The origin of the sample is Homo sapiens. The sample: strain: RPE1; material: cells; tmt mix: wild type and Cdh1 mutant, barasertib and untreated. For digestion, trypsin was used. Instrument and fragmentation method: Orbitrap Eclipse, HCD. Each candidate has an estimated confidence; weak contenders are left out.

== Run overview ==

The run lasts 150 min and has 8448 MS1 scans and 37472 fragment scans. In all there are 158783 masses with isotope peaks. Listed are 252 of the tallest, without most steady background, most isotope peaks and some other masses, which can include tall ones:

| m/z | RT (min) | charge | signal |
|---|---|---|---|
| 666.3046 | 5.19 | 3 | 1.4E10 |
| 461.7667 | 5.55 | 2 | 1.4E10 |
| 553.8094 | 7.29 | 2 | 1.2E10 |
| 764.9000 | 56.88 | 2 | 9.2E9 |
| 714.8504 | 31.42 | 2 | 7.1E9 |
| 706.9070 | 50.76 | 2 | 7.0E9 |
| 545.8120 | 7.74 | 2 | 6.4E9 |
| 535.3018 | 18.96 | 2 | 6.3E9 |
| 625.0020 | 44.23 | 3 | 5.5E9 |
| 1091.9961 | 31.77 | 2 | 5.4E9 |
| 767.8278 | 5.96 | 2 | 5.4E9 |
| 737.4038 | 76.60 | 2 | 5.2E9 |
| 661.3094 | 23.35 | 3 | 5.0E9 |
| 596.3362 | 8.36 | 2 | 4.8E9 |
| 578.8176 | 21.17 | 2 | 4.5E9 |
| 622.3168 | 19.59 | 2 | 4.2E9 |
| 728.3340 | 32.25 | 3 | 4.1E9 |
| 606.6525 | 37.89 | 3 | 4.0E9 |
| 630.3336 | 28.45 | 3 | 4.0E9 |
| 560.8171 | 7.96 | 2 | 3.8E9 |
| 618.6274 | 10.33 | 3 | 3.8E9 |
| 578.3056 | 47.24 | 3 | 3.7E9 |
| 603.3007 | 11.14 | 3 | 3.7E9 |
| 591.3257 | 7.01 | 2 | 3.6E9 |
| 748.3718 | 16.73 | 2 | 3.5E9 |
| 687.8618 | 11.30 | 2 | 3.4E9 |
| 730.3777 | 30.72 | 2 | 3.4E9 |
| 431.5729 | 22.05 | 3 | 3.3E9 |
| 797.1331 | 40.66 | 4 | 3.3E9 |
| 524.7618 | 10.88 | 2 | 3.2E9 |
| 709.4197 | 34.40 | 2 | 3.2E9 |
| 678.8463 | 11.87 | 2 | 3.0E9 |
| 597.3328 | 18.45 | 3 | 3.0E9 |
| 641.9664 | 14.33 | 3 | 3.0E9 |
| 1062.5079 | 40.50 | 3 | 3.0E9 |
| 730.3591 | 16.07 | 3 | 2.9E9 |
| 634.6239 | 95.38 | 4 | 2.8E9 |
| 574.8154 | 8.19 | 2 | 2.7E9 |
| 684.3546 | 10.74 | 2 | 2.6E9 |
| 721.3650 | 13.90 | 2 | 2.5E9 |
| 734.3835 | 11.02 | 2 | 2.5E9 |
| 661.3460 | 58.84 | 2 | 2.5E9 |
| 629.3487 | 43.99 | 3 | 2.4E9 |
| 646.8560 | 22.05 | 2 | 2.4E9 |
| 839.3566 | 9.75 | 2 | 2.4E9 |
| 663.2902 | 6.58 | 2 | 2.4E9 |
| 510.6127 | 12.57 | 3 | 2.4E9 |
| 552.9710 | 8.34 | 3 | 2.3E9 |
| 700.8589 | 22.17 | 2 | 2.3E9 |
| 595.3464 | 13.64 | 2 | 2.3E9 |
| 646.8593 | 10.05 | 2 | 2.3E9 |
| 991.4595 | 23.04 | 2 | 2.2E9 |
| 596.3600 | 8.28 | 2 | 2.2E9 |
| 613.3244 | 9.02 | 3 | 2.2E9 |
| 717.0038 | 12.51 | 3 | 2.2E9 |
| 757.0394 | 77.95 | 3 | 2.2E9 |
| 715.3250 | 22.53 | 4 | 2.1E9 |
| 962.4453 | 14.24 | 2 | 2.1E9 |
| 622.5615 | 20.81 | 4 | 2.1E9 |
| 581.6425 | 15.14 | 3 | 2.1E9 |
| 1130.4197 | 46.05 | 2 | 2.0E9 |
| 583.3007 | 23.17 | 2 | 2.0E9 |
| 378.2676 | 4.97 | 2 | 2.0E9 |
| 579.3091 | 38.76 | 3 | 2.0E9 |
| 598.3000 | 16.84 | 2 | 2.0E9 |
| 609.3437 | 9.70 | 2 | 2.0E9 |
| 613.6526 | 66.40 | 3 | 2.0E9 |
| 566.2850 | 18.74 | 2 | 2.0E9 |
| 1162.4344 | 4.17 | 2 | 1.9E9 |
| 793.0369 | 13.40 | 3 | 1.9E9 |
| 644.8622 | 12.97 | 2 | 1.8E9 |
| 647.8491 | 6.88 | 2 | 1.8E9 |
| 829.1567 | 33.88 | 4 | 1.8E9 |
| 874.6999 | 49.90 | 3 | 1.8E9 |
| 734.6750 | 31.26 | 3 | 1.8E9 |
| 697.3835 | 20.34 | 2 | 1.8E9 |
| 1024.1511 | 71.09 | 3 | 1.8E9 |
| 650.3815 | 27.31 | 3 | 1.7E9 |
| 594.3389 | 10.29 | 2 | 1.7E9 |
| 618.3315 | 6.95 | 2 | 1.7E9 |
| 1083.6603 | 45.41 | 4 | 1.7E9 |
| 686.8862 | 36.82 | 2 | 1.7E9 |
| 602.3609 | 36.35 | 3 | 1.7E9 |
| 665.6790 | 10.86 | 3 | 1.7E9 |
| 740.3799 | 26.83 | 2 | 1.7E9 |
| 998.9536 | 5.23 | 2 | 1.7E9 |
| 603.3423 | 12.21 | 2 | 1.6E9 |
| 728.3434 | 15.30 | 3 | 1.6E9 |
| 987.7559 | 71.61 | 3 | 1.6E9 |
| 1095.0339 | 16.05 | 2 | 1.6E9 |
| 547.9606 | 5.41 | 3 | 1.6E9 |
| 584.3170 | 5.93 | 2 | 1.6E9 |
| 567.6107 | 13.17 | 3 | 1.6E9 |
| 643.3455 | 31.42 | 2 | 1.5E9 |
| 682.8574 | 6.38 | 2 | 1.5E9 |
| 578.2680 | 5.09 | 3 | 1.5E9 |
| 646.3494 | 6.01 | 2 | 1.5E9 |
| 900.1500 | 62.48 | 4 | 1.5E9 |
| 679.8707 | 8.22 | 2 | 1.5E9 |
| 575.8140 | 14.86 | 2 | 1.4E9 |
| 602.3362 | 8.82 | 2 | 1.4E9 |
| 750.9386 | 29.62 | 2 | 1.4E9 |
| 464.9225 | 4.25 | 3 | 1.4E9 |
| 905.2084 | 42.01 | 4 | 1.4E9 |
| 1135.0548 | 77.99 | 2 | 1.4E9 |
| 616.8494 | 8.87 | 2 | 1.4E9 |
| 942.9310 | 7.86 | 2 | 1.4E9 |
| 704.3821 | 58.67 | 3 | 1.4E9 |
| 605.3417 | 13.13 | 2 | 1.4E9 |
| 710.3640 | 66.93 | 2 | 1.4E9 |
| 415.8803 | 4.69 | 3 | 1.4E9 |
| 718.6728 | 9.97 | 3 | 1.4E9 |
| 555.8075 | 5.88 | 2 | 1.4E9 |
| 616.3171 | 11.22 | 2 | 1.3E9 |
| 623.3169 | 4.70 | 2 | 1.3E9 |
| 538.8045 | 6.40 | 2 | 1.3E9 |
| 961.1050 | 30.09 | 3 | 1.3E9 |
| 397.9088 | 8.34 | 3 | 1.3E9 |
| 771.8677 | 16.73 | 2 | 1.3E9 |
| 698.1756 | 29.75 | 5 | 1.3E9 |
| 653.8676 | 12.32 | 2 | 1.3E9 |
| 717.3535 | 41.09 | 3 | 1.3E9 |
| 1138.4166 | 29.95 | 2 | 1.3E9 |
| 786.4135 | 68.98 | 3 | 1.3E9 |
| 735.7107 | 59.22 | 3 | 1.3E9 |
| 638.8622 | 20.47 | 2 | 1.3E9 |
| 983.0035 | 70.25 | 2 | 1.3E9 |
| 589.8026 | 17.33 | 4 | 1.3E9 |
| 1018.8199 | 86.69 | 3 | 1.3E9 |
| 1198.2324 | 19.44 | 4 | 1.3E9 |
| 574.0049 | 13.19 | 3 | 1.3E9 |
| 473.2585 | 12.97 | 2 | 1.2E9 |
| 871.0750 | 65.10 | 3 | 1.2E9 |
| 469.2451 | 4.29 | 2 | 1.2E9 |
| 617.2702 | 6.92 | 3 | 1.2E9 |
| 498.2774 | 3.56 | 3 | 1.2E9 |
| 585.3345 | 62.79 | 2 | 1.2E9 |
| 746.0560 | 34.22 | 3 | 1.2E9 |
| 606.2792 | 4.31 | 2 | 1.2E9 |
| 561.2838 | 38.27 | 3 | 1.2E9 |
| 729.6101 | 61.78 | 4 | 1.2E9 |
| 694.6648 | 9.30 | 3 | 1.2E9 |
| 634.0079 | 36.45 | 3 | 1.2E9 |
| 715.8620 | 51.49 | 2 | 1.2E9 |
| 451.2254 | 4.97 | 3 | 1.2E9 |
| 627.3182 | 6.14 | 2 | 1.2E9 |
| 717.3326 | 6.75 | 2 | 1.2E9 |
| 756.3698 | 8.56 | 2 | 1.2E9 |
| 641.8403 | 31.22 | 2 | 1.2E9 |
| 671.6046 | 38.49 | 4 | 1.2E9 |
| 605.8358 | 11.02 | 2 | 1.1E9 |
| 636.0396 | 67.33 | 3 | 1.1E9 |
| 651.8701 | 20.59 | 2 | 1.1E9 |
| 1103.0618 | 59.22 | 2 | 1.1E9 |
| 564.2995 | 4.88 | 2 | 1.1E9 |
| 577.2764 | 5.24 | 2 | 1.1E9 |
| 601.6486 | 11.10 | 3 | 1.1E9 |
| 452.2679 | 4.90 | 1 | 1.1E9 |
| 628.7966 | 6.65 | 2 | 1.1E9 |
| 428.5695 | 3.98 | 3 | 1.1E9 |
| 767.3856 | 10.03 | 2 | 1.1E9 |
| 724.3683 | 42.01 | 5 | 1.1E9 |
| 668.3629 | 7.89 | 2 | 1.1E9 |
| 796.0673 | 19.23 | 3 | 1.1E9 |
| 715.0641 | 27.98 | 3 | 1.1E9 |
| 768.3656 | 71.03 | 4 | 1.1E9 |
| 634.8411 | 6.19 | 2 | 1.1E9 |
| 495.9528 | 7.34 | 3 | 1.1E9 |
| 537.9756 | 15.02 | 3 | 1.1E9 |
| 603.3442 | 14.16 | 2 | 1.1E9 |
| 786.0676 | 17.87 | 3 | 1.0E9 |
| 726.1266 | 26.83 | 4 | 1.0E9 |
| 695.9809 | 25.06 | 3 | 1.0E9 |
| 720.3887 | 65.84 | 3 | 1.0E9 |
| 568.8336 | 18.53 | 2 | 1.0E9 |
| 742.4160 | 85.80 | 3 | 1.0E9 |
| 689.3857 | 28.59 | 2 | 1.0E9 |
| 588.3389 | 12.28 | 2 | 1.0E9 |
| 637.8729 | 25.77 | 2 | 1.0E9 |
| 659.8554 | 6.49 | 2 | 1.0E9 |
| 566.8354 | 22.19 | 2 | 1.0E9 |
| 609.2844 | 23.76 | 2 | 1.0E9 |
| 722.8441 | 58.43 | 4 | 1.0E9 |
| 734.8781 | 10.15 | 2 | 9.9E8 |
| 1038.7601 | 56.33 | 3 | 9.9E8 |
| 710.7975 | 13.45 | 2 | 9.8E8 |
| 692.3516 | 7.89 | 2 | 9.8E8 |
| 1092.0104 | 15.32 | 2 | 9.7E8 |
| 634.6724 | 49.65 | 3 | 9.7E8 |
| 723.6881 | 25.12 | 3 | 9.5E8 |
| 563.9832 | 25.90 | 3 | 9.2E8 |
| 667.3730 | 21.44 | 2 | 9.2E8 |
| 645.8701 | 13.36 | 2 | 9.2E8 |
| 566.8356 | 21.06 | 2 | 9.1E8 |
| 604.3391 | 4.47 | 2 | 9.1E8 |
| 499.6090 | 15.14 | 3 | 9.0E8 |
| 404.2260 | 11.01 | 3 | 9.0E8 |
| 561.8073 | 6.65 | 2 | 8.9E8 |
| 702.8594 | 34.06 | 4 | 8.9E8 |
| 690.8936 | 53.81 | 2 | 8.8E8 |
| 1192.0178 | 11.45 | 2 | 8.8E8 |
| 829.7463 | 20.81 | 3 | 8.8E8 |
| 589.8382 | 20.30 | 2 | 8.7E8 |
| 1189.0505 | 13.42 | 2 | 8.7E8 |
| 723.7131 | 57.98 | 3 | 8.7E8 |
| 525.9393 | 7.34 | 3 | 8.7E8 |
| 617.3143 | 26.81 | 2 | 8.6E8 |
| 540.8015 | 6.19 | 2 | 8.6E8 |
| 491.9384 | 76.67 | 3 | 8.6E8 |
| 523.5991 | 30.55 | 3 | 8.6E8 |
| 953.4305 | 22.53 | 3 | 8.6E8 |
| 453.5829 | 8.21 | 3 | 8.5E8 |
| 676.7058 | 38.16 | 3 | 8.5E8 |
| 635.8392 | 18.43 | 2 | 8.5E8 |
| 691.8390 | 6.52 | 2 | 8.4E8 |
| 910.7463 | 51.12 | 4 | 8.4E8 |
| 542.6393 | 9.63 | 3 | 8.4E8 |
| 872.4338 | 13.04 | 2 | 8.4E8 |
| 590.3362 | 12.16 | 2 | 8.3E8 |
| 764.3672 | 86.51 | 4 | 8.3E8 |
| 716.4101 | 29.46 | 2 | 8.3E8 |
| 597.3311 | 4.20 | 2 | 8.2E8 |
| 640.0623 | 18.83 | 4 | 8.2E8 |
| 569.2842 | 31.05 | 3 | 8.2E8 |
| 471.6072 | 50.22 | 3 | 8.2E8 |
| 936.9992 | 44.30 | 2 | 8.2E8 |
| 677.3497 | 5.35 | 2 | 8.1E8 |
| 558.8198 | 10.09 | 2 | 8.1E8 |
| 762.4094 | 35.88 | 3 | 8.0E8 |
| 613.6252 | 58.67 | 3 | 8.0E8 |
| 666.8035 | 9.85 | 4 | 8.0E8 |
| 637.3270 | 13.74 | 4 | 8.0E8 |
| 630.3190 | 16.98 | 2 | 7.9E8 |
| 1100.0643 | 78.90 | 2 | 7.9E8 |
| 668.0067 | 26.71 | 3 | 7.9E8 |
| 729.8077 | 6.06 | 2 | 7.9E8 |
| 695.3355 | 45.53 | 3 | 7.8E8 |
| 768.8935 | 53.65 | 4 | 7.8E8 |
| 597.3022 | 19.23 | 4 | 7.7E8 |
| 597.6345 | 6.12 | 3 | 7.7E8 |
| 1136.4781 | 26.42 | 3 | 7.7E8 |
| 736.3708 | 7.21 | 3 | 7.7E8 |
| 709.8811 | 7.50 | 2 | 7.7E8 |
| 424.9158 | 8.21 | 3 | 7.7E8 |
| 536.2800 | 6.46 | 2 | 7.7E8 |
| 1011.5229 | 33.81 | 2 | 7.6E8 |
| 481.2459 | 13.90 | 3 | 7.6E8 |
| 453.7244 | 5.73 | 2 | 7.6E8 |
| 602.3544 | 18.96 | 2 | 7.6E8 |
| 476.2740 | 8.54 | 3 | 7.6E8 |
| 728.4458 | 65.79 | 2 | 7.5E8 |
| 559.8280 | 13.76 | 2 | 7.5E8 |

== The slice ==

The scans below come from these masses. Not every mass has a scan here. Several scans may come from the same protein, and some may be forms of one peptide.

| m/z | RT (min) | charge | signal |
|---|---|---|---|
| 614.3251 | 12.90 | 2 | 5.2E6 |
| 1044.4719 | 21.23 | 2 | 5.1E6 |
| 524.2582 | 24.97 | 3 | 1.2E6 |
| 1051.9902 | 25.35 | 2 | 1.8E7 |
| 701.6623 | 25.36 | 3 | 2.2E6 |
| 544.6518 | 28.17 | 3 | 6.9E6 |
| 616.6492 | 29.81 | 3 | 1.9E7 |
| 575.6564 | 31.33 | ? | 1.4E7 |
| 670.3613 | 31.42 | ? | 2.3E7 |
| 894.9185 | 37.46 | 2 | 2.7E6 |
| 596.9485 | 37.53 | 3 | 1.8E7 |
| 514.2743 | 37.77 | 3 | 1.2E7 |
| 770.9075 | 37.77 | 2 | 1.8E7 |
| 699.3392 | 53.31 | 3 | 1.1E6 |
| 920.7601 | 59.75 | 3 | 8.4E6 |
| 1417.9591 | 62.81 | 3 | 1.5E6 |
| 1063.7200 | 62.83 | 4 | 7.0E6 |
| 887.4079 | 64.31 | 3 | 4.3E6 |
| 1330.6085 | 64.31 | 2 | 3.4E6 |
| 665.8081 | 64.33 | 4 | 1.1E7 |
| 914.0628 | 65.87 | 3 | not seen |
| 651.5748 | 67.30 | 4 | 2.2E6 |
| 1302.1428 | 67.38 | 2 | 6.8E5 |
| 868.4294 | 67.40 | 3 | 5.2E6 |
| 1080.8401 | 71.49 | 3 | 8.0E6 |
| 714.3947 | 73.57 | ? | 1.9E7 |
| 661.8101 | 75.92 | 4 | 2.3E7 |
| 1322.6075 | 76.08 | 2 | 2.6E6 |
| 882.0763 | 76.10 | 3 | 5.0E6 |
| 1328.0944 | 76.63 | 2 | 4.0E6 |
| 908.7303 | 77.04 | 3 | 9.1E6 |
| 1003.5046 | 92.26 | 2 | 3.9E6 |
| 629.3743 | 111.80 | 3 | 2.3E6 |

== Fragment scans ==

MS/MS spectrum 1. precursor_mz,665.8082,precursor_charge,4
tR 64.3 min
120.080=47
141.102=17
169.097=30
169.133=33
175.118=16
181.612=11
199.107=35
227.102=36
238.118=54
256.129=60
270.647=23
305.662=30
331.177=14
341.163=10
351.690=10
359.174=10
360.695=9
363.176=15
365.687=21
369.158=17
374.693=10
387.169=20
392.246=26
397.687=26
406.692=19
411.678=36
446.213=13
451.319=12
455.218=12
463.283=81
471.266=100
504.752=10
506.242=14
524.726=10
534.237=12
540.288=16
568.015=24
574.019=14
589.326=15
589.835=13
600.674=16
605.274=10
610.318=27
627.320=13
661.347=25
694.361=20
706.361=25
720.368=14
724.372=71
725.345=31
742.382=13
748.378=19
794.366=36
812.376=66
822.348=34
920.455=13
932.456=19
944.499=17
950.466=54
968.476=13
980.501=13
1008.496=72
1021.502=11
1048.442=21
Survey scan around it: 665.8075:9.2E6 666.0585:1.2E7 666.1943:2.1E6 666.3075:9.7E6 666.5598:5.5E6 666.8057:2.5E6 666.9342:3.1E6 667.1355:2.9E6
Match: (+304.21)-SAM(+15.99)DSPVPASMFAPEPSS(+79.97)PGAAR (high)
Assignments:
471.266,y5+
463.283,b2+
1008.496,b7+
724.372,y8-H3PO4+
812.376,b5+
256.129,int. PAS
950.466,y10-H3PO4+
238.118,int. PAS-H2O
120.080,imm. F
411.678,y8++
227.102,int. PE
794.366,b5-H2O+
199.107,int. PE-CO
822.348,y8+
725.345,b4+
169.097,int. PA
610.318,b3+
392.246,b1+
661.347,b4-CH4SO+
270.647,y6-H3PO4++
1048.442,y10+
387.169,int. PASM
748.378,b5-CH4SO+
141.102,int. PA-CO
944.499,b7-CH4SO+
540.288,y6-H3PO4+
175.118,y1+
980.501,a7+
627.320,y7-H3PO4+
534.237,int. PASMF
1021.502,y11-H3PO4+
605.274,int. PASMFA
524.726,y10++

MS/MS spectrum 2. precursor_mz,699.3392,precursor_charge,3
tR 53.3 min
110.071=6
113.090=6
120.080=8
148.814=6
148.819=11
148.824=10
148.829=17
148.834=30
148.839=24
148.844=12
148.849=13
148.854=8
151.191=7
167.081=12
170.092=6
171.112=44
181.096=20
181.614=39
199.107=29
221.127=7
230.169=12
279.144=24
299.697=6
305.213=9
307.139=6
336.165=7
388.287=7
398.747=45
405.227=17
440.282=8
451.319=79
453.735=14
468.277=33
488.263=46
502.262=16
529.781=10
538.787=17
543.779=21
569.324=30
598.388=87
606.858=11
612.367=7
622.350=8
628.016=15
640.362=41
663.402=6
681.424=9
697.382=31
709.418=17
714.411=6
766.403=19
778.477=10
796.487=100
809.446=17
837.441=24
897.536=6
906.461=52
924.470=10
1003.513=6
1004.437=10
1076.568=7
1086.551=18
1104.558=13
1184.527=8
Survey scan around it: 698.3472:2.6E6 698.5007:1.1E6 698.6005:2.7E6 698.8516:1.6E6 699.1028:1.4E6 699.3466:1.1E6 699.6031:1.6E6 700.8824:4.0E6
Match: (+304.21)-YTAGS(+79.97)AS(+79.97)PTPTFK(+304.21) (medium) or (+304.21)-YTAGS(+79.97)ASPT(+79.97)PTFK(+304.21) (very low)
Localization is not certain.
Assignments, assuming the first:
796.487,y4+
598.388,y2+
451.319,y1+
398.747,y4++
171.112,int. PT-CO
640.362,b3+
468.277,b1+
697.382,b4+
569.324,b2+
199.107,int. PT
837.441,b6-H3PO4+
181.096,int. PT-H2O
766.403,b5-H3PO4+
1004.437,b7-H3PO4+
778.477,y4-H2O+
305.213,cleaved tag
681.424,y3-H2O+
622.350,b3-H2O+
120.080,imm. F
440.282,a1+
612.367,a3+
897.536,y5+
299.697,y2++

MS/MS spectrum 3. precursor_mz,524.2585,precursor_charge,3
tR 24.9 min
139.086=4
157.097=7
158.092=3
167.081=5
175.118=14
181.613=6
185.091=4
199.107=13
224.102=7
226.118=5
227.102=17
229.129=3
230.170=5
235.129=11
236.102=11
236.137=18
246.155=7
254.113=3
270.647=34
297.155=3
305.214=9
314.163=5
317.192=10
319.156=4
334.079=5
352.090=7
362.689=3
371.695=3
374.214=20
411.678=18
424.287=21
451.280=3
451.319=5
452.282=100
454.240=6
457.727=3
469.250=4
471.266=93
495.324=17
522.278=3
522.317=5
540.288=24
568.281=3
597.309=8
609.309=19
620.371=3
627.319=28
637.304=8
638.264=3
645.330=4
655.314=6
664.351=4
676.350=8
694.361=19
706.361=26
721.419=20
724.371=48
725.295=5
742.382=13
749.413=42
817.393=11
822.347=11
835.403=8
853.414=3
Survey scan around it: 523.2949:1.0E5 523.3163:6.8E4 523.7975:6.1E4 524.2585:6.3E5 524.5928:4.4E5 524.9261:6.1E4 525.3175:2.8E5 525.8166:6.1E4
Relative to scan 1, this peptide measures about 1089.45 Da lighter. Recurring here: that scan's y1+, y5+, y8+ and y8++.
Match: (+304.21)-FAPEPSS(+79.97)PGAAR (high)
Assignments:
452.282,b1+
471.266,y5+
724.371,y8-H3PO4+
749.413,b4+
270.647,y6-H3PO4++
627.319,y7-H3PO4+
540.288,y6-H3PO4+
424.287,a1+
721.419,a4+
374.214,y4+
411.678,y8++
236.137,y5++
495.324,a2+
227.102,int. PE
175.118,y1+
199.107,int. PE-CO
822.347,y8+
317.192,y3+
305.214,cleaved tag
352.090,int. PSS(+79.97)
157.097,int. PS-CO
246.155,y2+
454.240,y5-NH3+
725.295,y7+
167.081,int. PS-H2O
334.079,int. PSS(+79.97)-H2O
314.163,y7-H3PO4++
226.118,int. PGA
185.091,int. PS
297.155,int. PGAA
229.129,y2-NH3+
853.414,y9-H3PO4+
638.264,y6+
158.092,y1-NH3+
362.689,y8-H3PO4++
620.371,b3+

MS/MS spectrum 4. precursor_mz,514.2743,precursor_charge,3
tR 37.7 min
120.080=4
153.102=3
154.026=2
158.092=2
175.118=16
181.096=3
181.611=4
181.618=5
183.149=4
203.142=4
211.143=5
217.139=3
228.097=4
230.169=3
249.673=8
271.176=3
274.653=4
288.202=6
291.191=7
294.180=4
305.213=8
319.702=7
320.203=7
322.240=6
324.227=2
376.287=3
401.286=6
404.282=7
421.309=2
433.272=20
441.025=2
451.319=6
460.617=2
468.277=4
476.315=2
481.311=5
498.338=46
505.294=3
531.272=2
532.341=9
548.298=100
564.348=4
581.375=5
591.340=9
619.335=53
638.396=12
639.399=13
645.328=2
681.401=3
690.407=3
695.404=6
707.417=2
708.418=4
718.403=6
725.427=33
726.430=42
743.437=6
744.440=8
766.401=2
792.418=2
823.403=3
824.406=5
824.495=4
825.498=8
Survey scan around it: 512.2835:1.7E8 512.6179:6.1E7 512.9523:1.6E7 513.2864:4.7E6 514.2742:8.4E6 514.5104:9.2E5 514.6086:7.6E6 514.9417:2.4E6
Match: (+304.21)-QDAVSGT(+79.97)PLLR (high)
Assignments:
548.298,b2+
619.335,b3+
498.338,y4+
725.427,y7-H3PO4+
433.272,b1+
175.118,y1+
638.396,y6-H3PO4+
591.340,a3+
305.213,cleaved tag
249.673,y4++
319.702,y6-H3PO4++
291.191,y5-H3PO4++
401.286,y3+
718.403,b4+
288.202,y2+
581.375,y5-H3PO4+
481.311,y4-NH3+
211.143,int. PL
183.149,int. PL-CO
824.495,y8-H3PO4+
823.403,y7+
690.407,a4+
271.176,y2-NH3+
531.272,b2-NH3+
324.227,int. PLL
158.092,y1-NH3+

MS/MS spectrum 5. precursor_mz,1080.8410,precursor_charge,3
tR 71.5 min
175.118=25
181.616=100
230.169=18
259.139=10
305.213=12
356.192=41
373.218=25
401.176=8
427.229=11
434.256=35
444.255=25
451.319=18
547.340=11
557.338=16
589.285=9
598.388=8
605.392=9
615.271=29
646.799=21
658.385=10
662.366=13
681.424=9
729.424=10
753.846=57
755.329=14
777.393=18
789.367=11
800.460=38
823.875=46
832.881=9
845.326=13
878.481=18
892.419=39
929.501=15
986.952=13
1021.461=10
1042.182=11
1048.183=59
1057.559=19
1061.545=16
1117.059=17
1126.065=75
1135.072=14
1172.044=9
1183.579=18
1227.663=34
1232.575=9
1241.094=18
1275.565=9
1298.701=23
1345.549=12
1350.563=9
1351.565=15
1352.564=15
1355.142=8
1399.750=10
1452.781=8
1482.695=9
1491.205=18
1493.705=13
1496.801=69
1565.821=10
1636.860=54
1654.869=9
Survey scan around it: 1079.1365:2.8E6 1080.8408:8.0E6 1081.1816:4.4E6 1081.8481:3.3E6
Match: (+304.21)-ELDDDERDVDAS(+79.97)PTAGLQEAATLAPTR (fairly high)
Assignments:
1126.065,y22-H3PO4++
1496.801,y15+
1048.183,prec-H3PO4+++
753.846,b10++
1636.860,y17-H3PO4+
823.875,b12-H3PO4++
356.192,y3-NH3+
892.419,b5+
800.460,y8+
434.256,b1+
1227.663,y12+
373.218,y3+
175.118,y1+
444.255,y4+
1298.701,y13+
646.799,b8++
1057.559,y10+
777.393,b4+
1183.579,y23-H3PO4++
1241.094,y24-H3PO4++
1061.545,y21-H3PO4++
557.338,y5+
929.501,y9+
662.366,b3+
986.952,b16-H3PO4++
305.213,cleaved tag
427.229,y4-NH3+
547.340,b2+
789.367,b11++
259.139,y2-NH3+
1399.750,y14+
729.424,y7+
658.385,y6+
1021.461,b6+
1565.821,y16-H3PO4+
1275.565,b8-NH3+
1232.575,y23++
1172.044,b19-H3PO4++
589.285,b7++
1355.142,y26-H3PO4++
401.176,int. DER

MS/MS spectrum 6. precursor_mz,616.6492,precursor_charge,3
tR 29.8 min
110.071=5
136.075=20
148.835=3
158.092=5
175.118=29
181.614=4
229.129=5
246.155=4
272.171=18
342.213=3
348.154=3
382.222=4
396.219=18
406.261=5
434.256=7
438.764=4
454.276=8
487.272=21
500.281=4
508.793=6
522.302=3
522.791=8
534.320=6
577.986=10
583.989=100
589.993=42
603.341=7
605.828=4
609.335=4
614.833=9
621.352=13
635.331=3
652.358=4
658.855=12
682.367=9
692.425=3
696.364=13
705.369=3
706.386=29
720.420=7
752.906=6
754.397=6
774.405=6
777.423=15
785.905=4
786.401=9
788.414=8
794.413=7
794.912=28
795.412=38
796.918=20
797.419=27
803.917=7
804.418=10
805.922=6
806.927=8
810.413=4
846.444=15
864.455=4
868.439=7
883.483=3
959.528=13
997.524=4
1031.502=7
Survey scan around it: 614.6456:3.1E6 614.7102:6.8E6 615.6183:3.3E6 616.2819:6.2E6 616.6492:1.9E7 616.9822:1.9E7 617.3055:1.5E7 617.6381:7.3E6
Match: (+304.21)-ESNRLS(+79.97)APSYLAR (high)
Assignments:
583.989,prec-H3PO4+++
175.118,y1+
706.386,y6+
487.272,b6-H3PO4++
136.075,imm. Y
396.219,b4++
846.444,y8-H3PO4+
777.423,y7+
696.364,b10-H3PO4++
959.528,y9-H3PO4+
658.855,y12-H3PO4++
614.833,b9-H3PO4++
522.791,b7-H3PO4++
434.256,b1+
752.906,b11-H3PO4++
774.405,b4-NH3+
229.129,y2-NH3+
406.261,a1+
158.092,y1-NH3+
609.335,y5+
246.155,y2+
635.331,b3+
342.213,y3-NH3+
522.302,y4+
348.154,int. PSY

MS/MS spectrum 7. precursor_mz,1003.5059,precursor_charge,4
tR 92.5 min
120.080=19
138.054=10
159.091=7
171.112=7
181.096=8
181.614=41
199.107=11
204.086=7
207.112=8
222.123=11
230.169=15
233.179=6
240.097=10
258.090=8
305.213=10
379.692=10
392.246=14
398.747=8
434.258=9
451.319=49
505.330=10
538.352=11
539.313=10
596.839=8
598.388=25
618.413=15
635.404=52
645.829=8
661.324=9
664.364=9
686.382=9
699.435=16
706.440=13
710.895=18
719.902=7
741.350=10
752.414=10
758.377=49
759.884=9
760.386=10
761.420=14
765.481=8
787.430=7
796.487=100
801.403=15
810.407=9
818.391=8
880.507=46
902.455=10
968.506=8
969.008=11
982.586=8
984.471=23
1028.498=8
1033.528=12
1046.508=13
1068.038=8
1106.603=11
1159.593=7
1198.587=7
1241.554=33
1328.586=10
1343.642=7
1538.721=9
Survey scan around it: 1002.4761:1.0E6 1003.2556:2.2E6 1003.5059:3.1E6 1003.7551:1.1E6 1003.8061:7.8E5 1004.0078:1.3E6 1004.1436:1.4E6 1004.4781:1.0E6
Match: (+304.21)-SS(+79.97)LHRPLDLDTPTSEESSSSFEQLSVPTFK(+304.21) as its M+1 isotope (fairly high)
Assignments:
796.487,y4+
451.319,y1+
598.388,y2+
120.080,imm. F
710.895,b10-H3PO4++
699.435,y3+
801.403,b11-H2O++
761.420,b11-H3PO4++
392.246,b1+
969.008,b15-H3PO4++ M+1
305.213,cleaved tag
760.386,b10++ M+1
759.884,b10++
810.407,b11++
434.258,b5-H3PO4++
398.747,y4++
968.506,b15-H3PO4++
596.839,b8-H3PO4++
982.586,y6+
645.829,b8++

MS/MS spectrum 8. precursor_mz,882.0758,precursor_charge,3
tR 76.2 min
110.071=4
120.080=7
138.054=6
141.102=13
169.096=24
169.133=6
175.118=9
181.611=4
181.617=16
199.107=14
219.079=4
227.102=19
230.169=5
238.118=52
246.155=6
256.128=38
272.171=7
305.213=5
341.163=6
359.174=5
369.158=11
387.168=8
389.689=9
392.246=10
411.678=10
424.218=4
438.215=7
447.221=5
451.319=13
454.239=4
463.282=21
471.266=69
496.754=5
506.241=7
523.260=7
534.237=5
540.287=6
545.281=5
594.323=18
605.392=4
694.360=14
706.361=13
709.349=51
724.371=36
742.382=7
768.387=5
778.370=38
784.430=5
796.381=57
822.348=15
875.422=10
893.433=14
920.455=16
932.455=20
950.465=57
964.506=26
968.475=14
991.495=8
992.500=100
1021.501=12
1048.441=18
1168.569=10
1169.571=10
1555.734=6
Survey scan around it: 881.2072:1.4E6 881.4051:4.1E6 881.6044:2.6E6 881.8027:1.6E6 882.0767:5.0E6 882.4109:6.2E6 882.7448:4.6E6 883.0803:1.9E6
Against scan 1, this peptide measures about 16.00 Da lighter. Shared peaks include scan 1's b1+, b2+, y1+, y5+, y8+, y8++ and y10+. Shifted by that mass: scan 1's b3+ to 594.323, b4+ to 709.349, b5+ to 796.381, b7+ to 992.500.
Match: (+304.21)-SAMDSPVPASMFAPEPSS(+79.97)PGAAR (fairly high)
Assignments:
992.500,b7+
471.266,y5+
796.381,b5+
950.465,y10-H3PO4+
238.118,int. PAS-H2O
709.349,b4+
778.370,b5-H2O+
256.128,int. PAS
724.371,y8-H3PO4+
964.506,a7+
169.096,int. PA
463.282,b2+
227.102,int. PE
1048.441,y10+
594.323,b3+
822.348,y8+
893.433,b6+
199.107,int. PE-CO
141.102,int. PA-CO
1021.501,y11-H3PO4+
1169.571,y12-H3PO4+ M+1
392.246,b1+
1168.569,y12-H3PO4+
875.422,b6-H2O+
411.678,y8++
175.118,y1+
387.168,int. PASM
120.080,imm. F
540.287,y6-H3PO4+
246.155,y2+
768.387,a5+
305.213,cleaved tag
534.237,int. PASMF
219.079,int. SM
454.239,y5-NH3+

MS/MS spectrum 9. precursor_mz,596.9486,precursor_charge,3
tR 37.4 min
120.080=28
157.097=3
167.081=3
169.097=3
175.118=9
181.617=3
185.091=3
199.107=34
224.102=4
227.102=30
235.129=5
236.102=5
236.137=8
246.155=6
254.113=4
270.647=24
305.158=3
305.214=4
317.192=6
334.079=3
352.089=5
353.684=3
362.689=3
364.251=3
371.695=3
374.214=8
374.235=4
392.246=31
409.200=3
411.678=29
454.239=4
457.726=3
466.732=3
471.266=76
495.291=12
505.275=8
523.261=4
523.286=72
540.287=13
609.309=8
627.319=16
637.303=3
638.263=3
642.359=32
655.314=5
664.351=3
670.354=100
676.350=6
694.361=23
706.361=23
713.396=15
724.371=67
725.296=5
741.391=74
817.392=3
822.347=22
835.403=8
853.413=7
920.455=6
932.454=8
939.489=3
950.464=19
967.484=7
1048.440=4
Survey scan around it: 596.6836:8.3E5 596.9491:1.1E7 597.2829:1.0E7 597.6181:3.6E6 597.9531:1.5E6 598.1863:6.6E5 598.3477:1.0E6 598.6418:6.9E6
Relative to scan 3, the neutral mass is about 218.07 Da heavier. Shared peaks include scan 3's y3+, y4+, y5+, y5++, y6+, y7+, y8+ and y8++. Moved by the same mass: that scan's b1+ to 670.354 (b3+ here), b4+ to 967.484 (b6+ here).
Match: (+304.21)-SMFAPEPSS(+79.97)PGAAR (high)
Assignments:
670.354,b3+
471.266,y5+
741.391,b4+
523.286,b2+
724.371,y8-H3PO4+
199.107,int. PE-CO
642.359,a3+
392.246,b1+
227.102,int. PE
411.678,y8++
120.080,imm. F
270.647,y6-H3PO4++
822.347,y8+
950.464,y10-H3PO4+
627.319,y7-H3PO4+
713.396,a4+
540.287,y6-H3PO4+
495.291,a2+
175.118,y1+
374.214,y4+
505.275,b2-H2O+
236.137,y5++
967.484,b6+
853.413,y9-H3PO4+
317.192,y3+
246.155,y2+
725.296,y7+
352.089,int. PSS(+79.97)
1048.440,y10+
454.239,y5-NH3+
305.214,cleaved tag
362.689,y8-H3PO4++
157.097,int. PS-CO
638.263,y6+
185.091,int. PS
364.251,a1+
169.097,int. AP
939.489,a6+
334.079,int. PSS(+79.97)-H2O
167.081,int. PS-H2O

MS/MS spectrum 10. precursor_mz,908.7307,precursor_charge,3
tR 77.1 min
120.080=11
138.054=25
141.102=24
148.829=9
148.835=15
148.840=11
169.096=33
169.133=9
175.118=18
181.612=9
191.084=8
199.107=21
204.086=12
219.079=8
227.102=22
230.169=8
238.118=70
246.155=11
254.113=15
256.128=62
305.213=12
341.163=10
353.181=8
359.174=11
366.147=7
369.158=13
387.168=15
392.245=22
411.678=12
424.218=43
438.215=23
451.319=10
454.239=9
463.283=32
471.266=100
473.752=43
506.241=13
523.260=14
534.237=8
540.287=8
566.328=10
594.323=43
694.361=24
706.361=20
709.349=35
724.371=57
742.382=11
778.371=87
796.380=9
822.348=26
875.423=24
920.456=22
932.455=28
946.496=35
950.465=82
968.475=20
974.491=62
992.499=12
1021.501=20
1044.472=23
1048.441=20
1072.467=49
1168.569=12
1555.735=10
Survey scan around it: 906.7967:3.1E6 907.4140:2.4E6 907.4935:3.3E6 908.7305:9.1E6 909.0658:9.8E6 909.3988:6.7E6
Relative to scan 8, this peptide measures about 79.96 Da heavier. Recurring here: that scan's b3+, b4+, y1+, y2+, y5+, y8+, y8++ and y10+. Moved by the same mass: scan 8's b7+ to 1072.467.
Match: (+304.21)-SAMDS(+79.97)PVPASMFAPEPSS(+79.97)PGAAR (fairly high)
Assignments:
471.266,y5+
778.371,b5-H3PO4+
950.465,y10-H3PO4+
238.118,int. PAS-H2O
974.491,b7-H3PO4+
256.128,int. PAS
724.371,y8-H3PO4+
1072.467,b7+
594.323,b3+
709.349,b4+
169.096,int. PA
463.283,b2+
822.348,y8+
141.102,int. PA-CO
875.423,b6-H3PO4+
1044.472,a7+
392.245,b1+
227.102,int. PE
199.107,int. PE-CO
1048.441,y10+
1021.501,y11-H3PO4+
175.118,y1+
387.168,int. PASM
1168.569,y12-H3PO4+
305.213,cleaved tag
411.678,y8++
120.080,imm. F
246.155,y2+
566.328,a3+
454.239,y5-NH3+
219.079,int. SM
534.237,int. PASMF
191.084,int. SM-CO
540.287,y6-H3PO4+
366.147,int. SMF

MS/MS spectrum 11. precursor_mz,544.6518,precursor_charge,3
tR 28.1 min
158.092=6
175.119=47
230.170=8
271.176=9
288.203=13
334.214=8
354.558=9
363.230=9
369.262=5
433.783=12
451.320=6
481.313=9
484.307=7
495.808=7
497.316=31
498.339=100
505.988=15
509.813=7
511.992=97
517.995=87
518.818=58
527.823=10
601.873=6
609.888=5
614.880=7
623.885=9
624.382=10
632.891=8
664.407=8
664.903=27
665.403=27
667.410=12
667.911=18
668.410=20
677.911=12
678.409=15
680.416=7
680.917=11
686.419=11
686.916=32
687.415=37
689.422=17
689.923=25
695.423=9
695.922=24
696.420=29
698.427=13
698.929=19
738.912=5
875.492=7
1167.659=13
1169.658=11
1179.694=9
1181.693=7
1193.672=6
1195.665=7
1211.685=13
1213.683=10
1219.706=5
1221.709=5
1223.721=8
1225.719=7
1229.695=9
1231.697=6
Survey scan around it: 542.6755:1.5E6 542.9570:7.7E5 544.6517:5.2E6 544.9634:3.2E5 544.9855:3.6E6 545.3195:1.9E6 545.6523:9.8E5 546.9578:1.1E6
Match: (+304.21)-K(+304.21)ETS(+79.97)PLLR (high)
Assignments:
498.339,y4+
511.992,prec-H3PO4+++
518.818,b4-H3PO4++
175.119,y1+
668.410,y6-H3PO4+
288.203,y2+
433.783,b2++
624.382,b6-H3PO4++ M+1
623.885,b6-H3PO4++
271.176,y2-NH3+
481.313,y4-NH3+
484.307,b3++
158.092,y1-NH3+
369.262,b1++

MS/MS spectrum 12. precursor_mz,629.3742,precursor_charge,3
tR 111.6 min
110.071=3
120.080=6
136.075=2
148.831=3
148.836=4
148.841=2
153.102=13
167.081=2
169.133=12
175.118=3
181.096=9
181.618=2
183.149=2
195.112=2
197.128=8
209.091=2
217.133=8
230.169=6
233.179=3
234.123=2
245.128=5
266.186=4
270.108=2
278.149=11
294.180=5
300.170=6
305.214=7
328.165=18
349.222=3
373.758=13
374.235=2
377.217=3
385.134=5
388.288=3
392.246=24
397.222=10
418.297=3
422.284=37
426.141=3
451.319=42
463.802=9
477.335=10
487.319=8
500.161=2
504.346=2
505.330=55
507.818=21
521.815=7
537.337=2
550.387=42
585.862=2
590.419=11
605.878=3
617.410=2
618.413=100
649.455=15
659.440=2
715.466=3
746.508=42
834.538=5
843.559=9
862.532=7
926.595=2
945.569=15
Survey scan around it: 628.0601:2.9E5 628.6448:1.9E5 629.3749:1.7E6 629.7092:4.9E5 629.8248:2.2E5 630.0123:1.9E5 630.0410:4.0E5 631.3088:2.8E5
Match: (+304.21)-SILPFT(+79.97)PPVVK(+304.21) (high)
Assignments:
618.413,b3+
505.330,b2+
550.387,y2+
746.508,y4+
451.319,y1+
422.284,y5++
392.246,b1+
649.455,y3+
945.569,b6-H3PO4+
373.758,y4++
169.133,int. PV-CO
590.419,a3+
477.335,a2+
463.802,y6-H3PO4++
843.559,y5+
197.128,int. PV
217.133,int. PF-CO
487.319,b2-H2O+
862.532,b5+
305.214,cleaved tag
120.080,imm. F
245.128,int. PF
834.538,a5+
294.180,int. PPV
426.141,int. PFT(+79.97)
715.466,b4+
195.112,int. PP
926.595,y6-H3PO4+
585.862,y8-H3PO4++
537.337,y7-H3PO4++

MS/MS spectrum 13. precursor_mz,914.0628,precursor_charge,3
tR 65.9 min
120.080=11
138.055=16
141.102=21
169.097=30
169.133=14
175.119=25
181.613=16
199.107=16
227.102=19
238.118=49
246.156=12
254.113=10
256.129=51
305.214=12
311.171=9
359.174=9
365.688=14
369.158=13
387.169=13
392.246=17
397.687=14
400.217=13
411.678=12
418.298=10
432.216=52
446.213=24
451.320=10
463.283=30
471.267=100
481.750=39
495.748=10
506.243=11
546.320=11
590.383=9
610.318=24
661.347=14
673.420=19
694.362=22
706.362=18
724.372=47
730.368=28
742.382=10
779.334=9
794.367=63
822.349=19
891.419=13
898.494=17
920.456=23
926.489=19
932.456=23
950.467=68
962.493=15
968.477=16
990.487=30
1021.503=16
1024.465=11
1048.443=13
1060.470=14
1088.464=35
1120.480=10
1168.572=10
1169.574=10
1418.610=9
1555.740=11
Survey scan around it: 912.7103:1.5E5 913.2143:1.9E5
Relative to scan 1, the neutral mass is about 79.96 Da heavier. Shared peaks include that scan's b1+, b2+, b3+, y1+, y5+, y8+, y8++ and y10+. Moved by the same mass: that scan's b7+ to 1088.464.
Match: (+304.21)-SAM(+15.99)DS(+79.97)PVPASMFAPEPSS(+79.97)PGAAR (fairly high) or (+304.21)-SAM(+15.99)DS(+79.97)PVPASMFAPEPS(+79.97)SPGAAR (very low)
Localization is not certain.
Assignments, assuming the first:
471.267,y5+
950.467,y10-H3PO4+
794.367,b5-H3PO4+
256.129,int. PAS
238.118,int. PAS-H2O
724.372,y8-H3PO4+
1088.464,b7+
990.487,b7-H3PO4+
463.283,b2+
169.097,int. PA
175.119,y1+
610.318,b3+
141.102,int. PA-CO
227.102,int. PE
822.349,y8+
392.246,b1+
199.107,int. PE-CO
1021.503,y11-H3PO4+
1060.470,a7+
661.347,b4-CH4SO+
387.169,int. PASM
891.419,b6-H3PO4+
1048.443,y10+
411.678,y8++
305.214,cleaved tag
246.156,y2+
546.320,b3-CH4SO+
120.080,imm. F
1024.465,b7-CH4SO+
1169.574,y12-H3PO4+ M+1
1168.572,y12-H3PO4+

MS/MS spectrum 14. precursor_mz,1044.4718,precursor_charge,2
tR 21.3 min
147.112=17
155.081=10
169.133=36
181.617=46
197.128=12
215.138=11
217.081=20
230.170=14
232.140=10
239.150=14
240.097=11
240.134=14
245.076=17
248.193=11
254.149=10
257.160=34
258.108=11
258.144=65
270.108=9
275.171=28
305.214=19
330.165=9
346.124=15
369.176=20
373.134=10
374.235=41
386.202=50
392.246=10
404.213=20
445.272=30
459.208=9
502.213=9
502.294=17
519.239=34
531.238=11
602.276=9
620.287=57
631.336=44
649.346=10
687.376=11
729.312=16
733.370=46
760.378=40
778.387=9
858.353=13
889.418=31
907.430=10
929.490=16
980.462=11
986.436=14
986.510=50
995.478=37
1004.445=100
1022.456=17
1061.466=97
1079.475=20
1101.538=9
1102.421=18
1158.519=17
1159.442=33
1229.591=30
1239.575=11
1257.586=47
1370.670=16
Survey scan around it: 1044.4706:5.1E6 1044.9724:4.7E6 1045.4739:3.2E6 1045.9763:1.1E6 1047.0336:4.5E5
Match: (+42.01)-GTGDFIC(+57.02)ISM(+15.99)TGGAPWGFR (very low)
Assignments:
733.370,y6+
986.436,y18-NH3++
258.108,b3+
240.097,b3-H2O+
373.134,b4+

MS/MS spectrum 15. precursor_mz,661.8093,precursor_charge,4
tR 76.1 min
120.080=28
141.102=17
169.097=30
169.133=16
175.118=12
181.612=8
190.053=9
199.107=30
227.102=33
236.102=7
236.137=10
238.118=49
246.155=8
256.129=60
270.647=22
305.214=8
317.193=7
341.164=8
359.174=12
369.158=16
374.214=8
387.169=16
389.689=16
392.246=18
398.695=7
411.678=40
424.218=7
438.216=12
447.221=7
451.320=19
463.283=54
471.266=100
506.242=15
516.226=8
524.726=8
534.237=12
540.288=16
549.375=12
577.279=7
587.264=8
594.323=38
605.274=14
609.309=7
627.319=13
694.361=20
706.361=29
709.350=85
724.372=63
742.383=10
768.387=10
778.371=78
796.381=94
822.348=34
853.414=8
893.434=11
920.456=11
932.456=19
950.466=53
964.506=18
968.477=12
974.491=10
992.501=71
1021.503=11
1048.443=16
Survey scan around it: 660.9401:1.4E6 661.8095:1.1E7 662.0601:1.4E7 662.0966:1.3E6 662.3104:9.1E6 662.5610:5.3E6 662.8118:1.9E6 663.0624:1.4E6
Same neutral mass as scan 8, in a different charge state and at about the same time. The peaks in common include scan 8's b6+, b7+, y1+, y2+, y5+, y8+, y8++ and y10+.
Match: (+304.21)-SAMDSPVPASMFAPEPSS(+79.97)PGAAR (high)
Assignments:
471.266,y5+
796.381,b5+
709.350,b4+
778.371,b5-H2O+
992.501,b7+
724.372,y8-H3PO4+
256.129,int. PAS
463.283,b2+
950.466,y10-H3PO4+
238.118,int. PAS-H2O
411.678,y8++
594.323,b3+
822.348,y8+
227.102,int. PE
169.097,int. PA
199.107,int. PE-CO
120.080,imm. F
270.647,y6-H3PO4++
392.246,b1+
964.506,a7+
141.102,int. PA-CO
387.169,int. PASM
1048.443,y10+
540.288,y6-H3PO4+
605.274,int. PASMFA
627.319,y7-H3PO4+
175.118,y1+
534.237,int. PASMF
1021.503,y11-H3PO4+
893.434,b6+
236.137,y5++
974.491,b7-H2O+
768.387,a5+
524.726,y10++
246.155,y2+
853.414,y9-H3PO4+
374.214,y4+
305.214,cleaved tag
317.193,y3+

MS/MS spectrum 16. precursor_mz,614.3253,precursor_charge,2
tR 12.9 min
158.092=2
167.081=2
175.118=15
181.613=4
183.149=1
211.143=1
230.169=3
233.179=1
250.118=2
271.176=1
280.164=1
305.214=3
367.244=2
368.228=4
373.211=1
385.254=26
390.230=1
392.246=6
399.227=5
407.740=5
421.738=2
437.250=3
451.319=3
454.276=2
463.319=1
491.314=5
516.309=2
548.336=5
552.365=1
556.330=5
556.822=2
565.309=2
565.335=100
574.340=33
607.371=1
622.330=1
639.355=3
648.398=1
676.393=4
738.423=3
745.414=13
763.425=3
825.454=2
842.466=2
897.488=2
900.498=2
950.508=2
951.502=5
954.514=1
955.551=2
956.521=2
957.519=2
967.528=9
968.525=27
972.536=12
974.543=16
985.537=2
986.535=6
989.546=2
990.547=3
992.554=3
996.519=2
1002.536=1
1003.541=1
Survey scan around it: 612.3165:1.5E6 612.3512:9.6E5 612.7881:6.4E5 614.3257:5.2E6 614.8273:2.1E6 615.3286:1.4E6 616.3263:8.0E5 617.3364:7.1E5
Match: (+304.21)-SVGQS(+79.97)PLR (high)
Assignments:
565.335,prec-H3PO4++
385.254,y3+
175.118,y1+
745.414,b5-H3PO4+
392.246,b1+
548.336,b3+
491.314,b2+
368.228,y3-NH3+
676.393,b4+
639.355,y6-H3PO4+
305.214,cleaved tag
738.423,y7-H3PO4+
454.276,y4-H3PO4+
158.092,y1-NH3+
955.551,b7-H3PO4+
842.466,b6-H3PO4+
367.244,y3-H2O+
211.143,int. PL
648.398,a4+
183.149,int. PL-CO
463.319,a2+
271.176,y2-NH3+

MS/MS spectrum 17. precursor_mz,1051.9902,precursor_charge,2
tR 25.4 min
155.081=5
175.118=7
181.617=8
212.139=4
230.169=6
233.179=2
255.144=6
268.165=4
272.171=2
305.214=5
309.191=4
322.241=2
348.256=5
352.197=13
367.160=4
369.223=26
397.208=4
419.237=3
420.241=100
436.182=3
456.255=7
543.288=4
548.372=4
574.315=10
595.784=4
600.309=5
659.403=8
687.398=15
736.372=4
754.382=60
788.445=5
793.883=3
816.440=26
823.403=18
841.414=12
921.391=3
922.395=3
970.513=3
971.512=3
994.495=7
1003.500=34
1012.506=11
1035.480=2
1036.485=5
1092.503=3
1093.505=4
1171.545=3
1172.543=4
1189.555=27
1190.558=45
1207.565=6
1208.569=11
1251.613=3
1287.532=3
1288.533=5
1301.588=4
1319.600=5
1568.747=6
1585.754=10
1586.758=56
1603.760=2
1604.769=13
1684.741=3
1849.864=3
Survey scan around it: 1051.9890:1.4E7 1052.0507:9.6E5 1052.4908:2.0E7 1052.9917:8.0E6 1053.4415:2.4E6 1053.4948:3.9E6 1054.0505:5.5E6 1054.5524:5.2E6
Match: (+304.21)-DPGLEPGPDS(+79.97)PGGSSPPR (high)
Assignments:
420.241,b1+
754.382,y8+
1189.555,y13-H3PO4+
369.223,y3+
816.440,b5+
823.403,y9-H3PO4+
687.398,b4+
352.197,y3-NH3+
1585.754,y17-H3PO4+
574.315,b3+
659.403,a4+
456.255,y4+
175.118,y1+
255.144,y2-NH3+
788.445,a5+
600.309,y6+
305.214,cleaved tag
155.081,int. PG
1288.533,y13+ M+1
397.208,int. PGLE
736.372,y8-H2O+
367.160,int. PGPD
1093.505,y12-H3PO4+ M+1
543.288,y5+
268.165,int. PGL
1092.503,y12-H3PO4+
1251.613,b10-H3PO4+
1287.532,y13+
971.512,b7+ M+1
970.513,b7+
1035.480,y11-H3PO4+
272.171,y2+

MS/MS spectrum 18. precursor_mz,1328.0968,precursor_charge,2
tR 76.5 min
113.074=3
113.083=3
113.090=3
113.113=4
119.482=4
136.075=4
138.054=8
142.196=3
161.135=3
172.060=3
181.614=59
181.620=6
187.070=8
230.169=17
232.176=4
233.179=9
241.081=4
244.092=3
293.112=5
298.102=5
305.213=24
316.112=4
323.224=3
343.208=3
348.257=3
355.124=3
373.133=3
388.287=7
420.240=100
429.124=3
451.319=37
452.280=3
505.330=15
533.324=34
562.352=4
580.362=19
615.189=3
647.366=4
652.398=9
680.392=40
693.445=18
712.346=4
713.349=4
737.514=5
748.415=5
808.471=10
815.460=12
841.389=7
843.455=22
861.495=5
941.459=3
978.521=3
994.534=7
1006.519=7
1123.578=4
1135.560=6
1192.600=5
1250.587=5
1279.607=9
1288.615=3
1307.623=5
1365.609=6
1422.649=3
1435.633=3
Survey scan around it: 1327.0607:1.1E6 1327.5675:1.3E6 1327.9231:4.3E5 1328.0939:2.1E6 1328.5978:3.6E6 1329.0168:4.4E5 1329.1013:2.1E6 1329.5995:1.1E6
Match: (+304.21)-DIFYYEDDS(+79.97)EGEDIEK(+304.21) (high)
Assignments:
420.240,b1+
680.392,b3+
451.319,y1+
533.324,b2+
305.213,cleaved tag
843.455,b4+
580.362,y2+
693.445,y3+
505.330,a2+
815.460,a4+
808.471,y4+
652.398,a3+
187.070,int. EG
1006.519,b5+
994.534,y6+
1365.609,b8+
1135.560,b6+
1192.600,y8-H3PO4+
1250.587,b7+
1307.623,y9-H3PO4+
298.102,int. EGE-H2O
293.112,int. YE
136.075,imm. Y
316.112,int. EGE
1123.578,y7+
562.352,y2-H2O+
978.521,a5+
1422.649,y10-H3PO4+

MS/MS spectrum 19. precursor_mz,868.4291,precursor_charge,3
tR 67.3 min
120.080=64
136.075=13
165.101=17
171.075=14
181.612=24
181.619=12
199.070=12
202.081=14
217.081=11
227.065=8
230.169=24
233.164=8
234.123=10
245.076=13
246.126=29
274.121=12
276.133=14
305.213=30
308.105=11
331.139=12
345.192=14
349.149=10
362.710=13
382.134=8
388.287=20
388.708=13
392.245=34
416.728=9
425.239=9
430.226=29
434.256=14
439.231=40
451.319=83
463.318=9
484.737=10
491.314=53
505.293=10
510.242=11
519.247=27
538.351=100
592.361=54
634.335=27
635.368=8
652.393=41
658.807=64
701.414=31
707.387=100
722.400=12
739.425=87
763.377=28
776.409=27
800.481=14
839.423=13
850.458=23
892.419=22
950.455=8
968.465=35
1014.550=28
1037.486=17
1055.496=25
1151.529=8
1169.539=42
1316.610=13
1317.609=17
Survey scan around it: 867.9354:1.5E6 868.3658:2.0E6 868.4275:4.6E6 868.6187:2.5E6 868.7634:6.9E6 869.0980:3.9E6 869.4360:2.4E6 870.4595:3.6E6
Match: (+304.21)-SVTDC(+57.02)TSNFC(+57.02)LFQSNSK(+304.21) (high)
Assignments:
538.351,y2+
707.387,b4+
739.425,y4+
451.319,y1+
120.080,imm. F
592.361,b3+
491.314,b2+
1169.539,b8+
652.393,y3+
968.465,b6+
392.245,b1+
305.213,cleaved tag
246.126,int. C(+57.02)L-CO
1014.550,y6+
1055.496,b7+
850.458,y5-NH3+
1037.486,b7-H2O+
1317.609,b9+ M+1
276.133,int. FQ
202.081,int. SN
1316.610,b9+
274.121,int. C(+57.02)L
722.400,y4-NH3+
331.139,int. SNF-H2O
199.070,int. TD-H2O
217.081,int. TD
308.105,int. FC(+57.02)
349.149,int. SNF
463.318,a2+
425.239,y5-H2O++
1151.529,b8-H2O+
950.455,b6-H2O+
635.368,y3-NH3+

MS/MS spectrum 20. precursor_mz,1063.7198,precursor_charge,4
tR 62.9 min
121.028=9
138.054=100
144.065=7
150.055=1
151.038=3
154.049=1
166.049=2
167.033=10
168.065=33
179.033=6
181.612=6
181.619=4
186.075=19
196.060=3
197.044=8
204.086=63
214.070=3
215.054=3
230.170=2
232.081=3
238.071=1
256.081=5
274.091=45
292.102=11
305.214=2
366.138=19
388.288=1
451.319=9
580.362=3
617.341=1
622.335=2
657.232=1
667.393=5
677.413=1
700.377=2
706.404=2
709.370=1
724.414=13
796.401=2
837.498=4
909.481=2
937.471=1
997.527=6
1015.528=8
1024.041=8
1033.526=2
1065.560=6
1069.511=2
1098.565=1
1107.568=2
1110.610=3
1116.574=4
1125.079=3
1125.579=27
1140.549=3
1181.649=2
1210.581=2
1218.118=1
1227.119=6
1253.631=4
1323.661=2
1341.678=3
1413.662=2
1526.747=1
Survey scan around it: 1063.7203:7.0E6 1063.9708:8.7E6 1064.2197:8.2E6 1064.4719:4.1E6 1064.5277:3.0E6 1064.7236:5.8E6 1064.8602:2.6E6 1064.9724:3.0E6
Match: (+304.21)-N(+2204.77)SSLC(+57.02)ALC(+57.02)IGSEK(+304.21) (fairly high)
Assignments:
138.054,HexNAc fragment
204.086,HexNAc
274.091,NeuAc-H2O
168.065,HexNAc-2H2O
1125.579,Y1++
366.138,HexHexNAc
186.075,HexNAc-H2O
724.414,y4+
292.102,NeuAc
451.319,y1+
1024.041,Y0++
144.065,HexNAc fragment
997.527,y6+
1227.119,Y2++
667.393,y3+
837.498,y5+
1110.610,y7+
1341.678,y9+
580.362,y2+
909.481,a6+
305.214,cleaved tag
1210.581,b8+
1033.526,b7-NH3+
1181.649,y8+
1323.661,b9+
706.404,b4+
937.471,b6+
657.232,HexHexNAcNeuAc

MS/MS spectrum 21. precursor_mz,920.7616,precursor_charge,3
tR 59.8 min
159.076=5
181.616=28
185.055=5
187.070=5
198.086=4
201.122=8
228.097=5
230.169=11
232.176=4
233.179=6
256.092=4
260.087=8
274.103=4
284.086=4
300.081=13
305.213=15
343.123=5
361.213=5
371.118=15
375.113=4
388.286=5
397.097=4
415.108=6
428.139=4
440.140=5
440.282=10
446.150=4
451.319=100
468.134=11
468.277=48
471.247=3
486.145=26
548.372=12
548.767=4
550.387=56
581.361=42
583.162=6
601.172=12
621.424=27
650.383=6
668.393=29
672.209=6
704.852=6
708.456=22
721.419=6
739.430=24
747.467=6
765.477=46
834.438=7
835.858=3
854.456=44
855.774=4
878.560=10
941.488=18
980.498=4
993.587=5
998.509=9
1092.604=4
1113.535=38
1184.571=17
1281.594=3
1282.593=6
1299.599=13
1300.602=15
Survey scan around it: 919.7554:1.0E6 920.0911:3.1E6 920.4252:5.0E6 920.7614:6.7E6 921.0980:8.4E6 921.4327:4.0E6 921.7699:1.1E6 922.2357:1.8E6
Match: (+304.21)-YLSADSGDADDS(+79.97)DADLGSAVK(+304.21) (high)
Assignments:
451.319,y1+
550.387,y2+
468.277,b1+
765.477,y5+
854.456,b5+
581.361,b2+
1113.535,b8+
668.393,b3+
621.424,y3+
739.430,b4+
708.456,y4+
941.488,b6+
1184.571,b9+
1300.602,b10+ M+1
305.213,cleaved tag
1299.599,b10+
440.282,a1+
878.560,y6+
998.509,b7+
201.122,int. LS
260.087,int. DSG
650.383,b3-H2O+
721.419,b4-H2O+
747.467,y5-H2O+
187.070,int. AD
993.587,y7+
159.076,int. SA
256.092,int. SAD-H2O
375.113,int. DSGD
274.103,int. SAD
980.498,b7-H2O+
1281.594,b10-H2O+

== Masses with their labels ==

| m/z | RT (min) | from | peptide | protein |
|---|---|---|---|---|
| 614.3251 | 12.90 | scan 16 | (+304.21)-SVGQS(+79.97)PLR | BLTP1 |
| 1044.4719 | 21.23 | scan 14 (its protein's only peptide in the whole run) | (+42.01)-GTGDFIC(+57.02)ISM(+15.99)TGGAPWGFR (only a guess) | SYNPO2, if the peptide is right (rests on one peptide) |
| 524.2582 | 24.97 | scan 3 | (+304.21)-FAPEPSS(+79.97)PGAAR | GTPBP1 |
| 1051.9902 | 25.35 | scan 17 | (+304.21)-DPGLEPGPDS(+79.97)PGGSSPPR | PIEZO1 |
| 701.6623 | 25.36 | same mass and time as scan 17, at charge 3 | (+304.21)-DPGLEPGPDS(+79.97)PGGSSPPR | PIEZO1 |
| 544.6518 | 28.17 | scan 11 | (+304.21)-K(+304.21)ETS(+79.97)PLLR | SAV1 |
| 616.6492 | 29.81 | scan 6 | (+304.21)-ESNRLS(+79.97)APSYLAR | SAV1 |
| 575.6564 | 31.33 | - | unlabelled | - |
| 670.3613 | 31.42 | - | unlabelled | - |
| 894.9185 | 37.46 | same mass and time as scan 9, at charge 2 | (+304.21)-SMFAPEPSS(+79.97)PGAAR | GTPBP1 |
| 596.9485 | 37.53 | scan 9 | (+304.21)-SMFAPEPSS(+79.97)PGAAR | GTPBP1 |
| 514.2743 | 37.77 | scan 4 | (+304.21)-QDAVSGT(+79.97)PLLR | PIEZO1 |
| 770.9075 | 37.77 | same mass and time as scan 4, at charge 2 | (+304.21)-QDAVSGT(+79.97)PLLR | PIEZO1 |
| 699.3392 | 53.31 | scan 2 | (+304.21)-YTAGS(+79.97)AS(+79.97)PTPTFK(+304.21) (site uncertain) | BLTP1 |
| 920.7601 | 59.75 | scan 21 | (+304.21)-YLSADSGDADDS(+79.97)DADLGSAVK(+304.21) | TTF1 |
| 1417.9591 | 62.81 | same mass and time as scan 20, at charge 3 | (+304.21)-N(+2204.77)SSLC(+57.02)ALC(+57.02)IGSEK(+304.21) | TF of Bos taurus, a contaminant |
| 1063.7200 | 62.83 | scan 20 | (+304.21)-N(+2204.77)SSLC(+57.02)ALC(+57.02)IGSEK(+304.21) | TF of Bos taurus, a contaminant |
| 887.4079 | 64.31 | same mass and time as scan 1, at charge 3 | (+304.21)-SAM(+15.99)DSPVPASMFAPEPSS(+79.97)PGAAR | GTPBP1 |
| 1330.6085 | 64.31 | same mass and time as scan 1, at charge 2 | (+304.21)-SAM(+15.99)DSPVPASMFAPEPSS(+79.97)PGAAR | GTPBP1 |
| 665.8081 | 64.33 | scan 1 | (+304.21)-SAM(+15.99)DSPVPASMFAPEPSS(+79.97)PGAAR | GTPBP1 |
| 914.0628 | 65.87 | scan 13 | (+304.21)-SAM(+15.99)DS(+79.97)PVPASMFAPEPSS(+79.97)PGAAR (site uncertain) | GTPBP1 |
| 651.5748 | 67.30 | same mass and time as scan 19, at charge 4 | (+304.21)-SVTDC(+57.02)TSNFC(+57.02)LFQSNSK(+304.21) | TF of Bos taurus, a contaminant |
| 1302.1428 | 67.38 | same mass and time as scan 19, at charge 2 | (+304.21)-SVTDC(+57.02)TSNFC(+57.02)LFQSNSK(+304.21) | TF of Bos taurus, a contaminant |
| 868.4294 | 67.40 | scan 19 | (+304.21)-SVTDC(+57.02)TSNFC(+57.02)LFQSNSK(+304.21) | TF of Bos taurus, a contaminant |
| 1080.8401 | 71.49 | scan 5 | (+304.21)-ELDDDERDVDAS(+79.97)PTAGLQEAATLAPTR | PIEZO1 |
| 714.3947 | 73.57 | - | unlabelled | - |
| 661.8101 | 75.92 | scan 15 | (+304.21)-SAMDSPVPASMFAPEPSS(+79.97)PGAAR | GTPBP1 |
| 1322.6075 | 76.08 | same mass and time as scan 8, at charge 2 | (+304.21)-SAMDSPVPASMFAPEPSS(+79.97)PGAAR | GTPBP1 |
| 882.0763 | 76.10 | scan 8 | (+304.21)-SAMDSPVPASMFAPEPSS(+79.97)PGAAR | GTPBP1 |
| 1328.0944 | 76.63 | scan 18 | (+304.21)-DIFYYEDDS(+79.97)EGEDIEK(+304.21) | TTF1 |
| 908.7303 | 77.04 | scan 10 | (+304.21)-SAMDS(+79.97)PVPASMFAPEPSS(+79.97)PGAAR | GTPBP1 |
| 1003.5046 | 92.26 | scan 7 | (+304.21)-SS(+79.97)LHRPLDLDTPTSEESSSSFEQLSVPTFK(+304.21) as its M+1 isotope | BLTP1 |
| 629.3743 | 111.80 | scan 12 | (+304.21)-SILPFT(+79.97)PPVVK(+304.21) | SMAD2 |

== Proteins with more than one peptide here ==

- Scans 1, 3, 8, 9, 10, 13 and 15: 3 peptides of GTP-binding protein 1 (GTPBP1, O00178). These scans cover residues 8-30 of its 669 residues.
- Scans 2, 7 and 16: 3 peptides of Bridge-like lipid transfer protein family member 1 (BLTP1, Q2LD37). These scans cover residues 1297-1304, 1528-1557 and 2597-2609 of its 5005 residues.
- Scans 4, 5 and 17: 3 peptides of Piezo-type mechanosensitive ion channel component 1 (PIEZO1, Q92508). These scans cover residues 154-180, 728-738 and 1382-1399 of its 2521 residues.
- Scans 6 and 11: 2 peptides of Protein salvador homolog 1 (SAV1, Q9H4B6). These scans cover residues 24-31 and 89-101 of its 383 residues.
- Scans 18 and 21: 2 peptides of Transcription termination factor 1 (TTF1, Q15361). These scans cover residues 476-496 and 864-879 of its 905 residues.
- Scans 19 and 20: 2 peptides of Serotransferrin (TF, Q29443, Bos taurus), a common contaminant. These scans cover residues 514-526 and 637-653 of its 704 residues.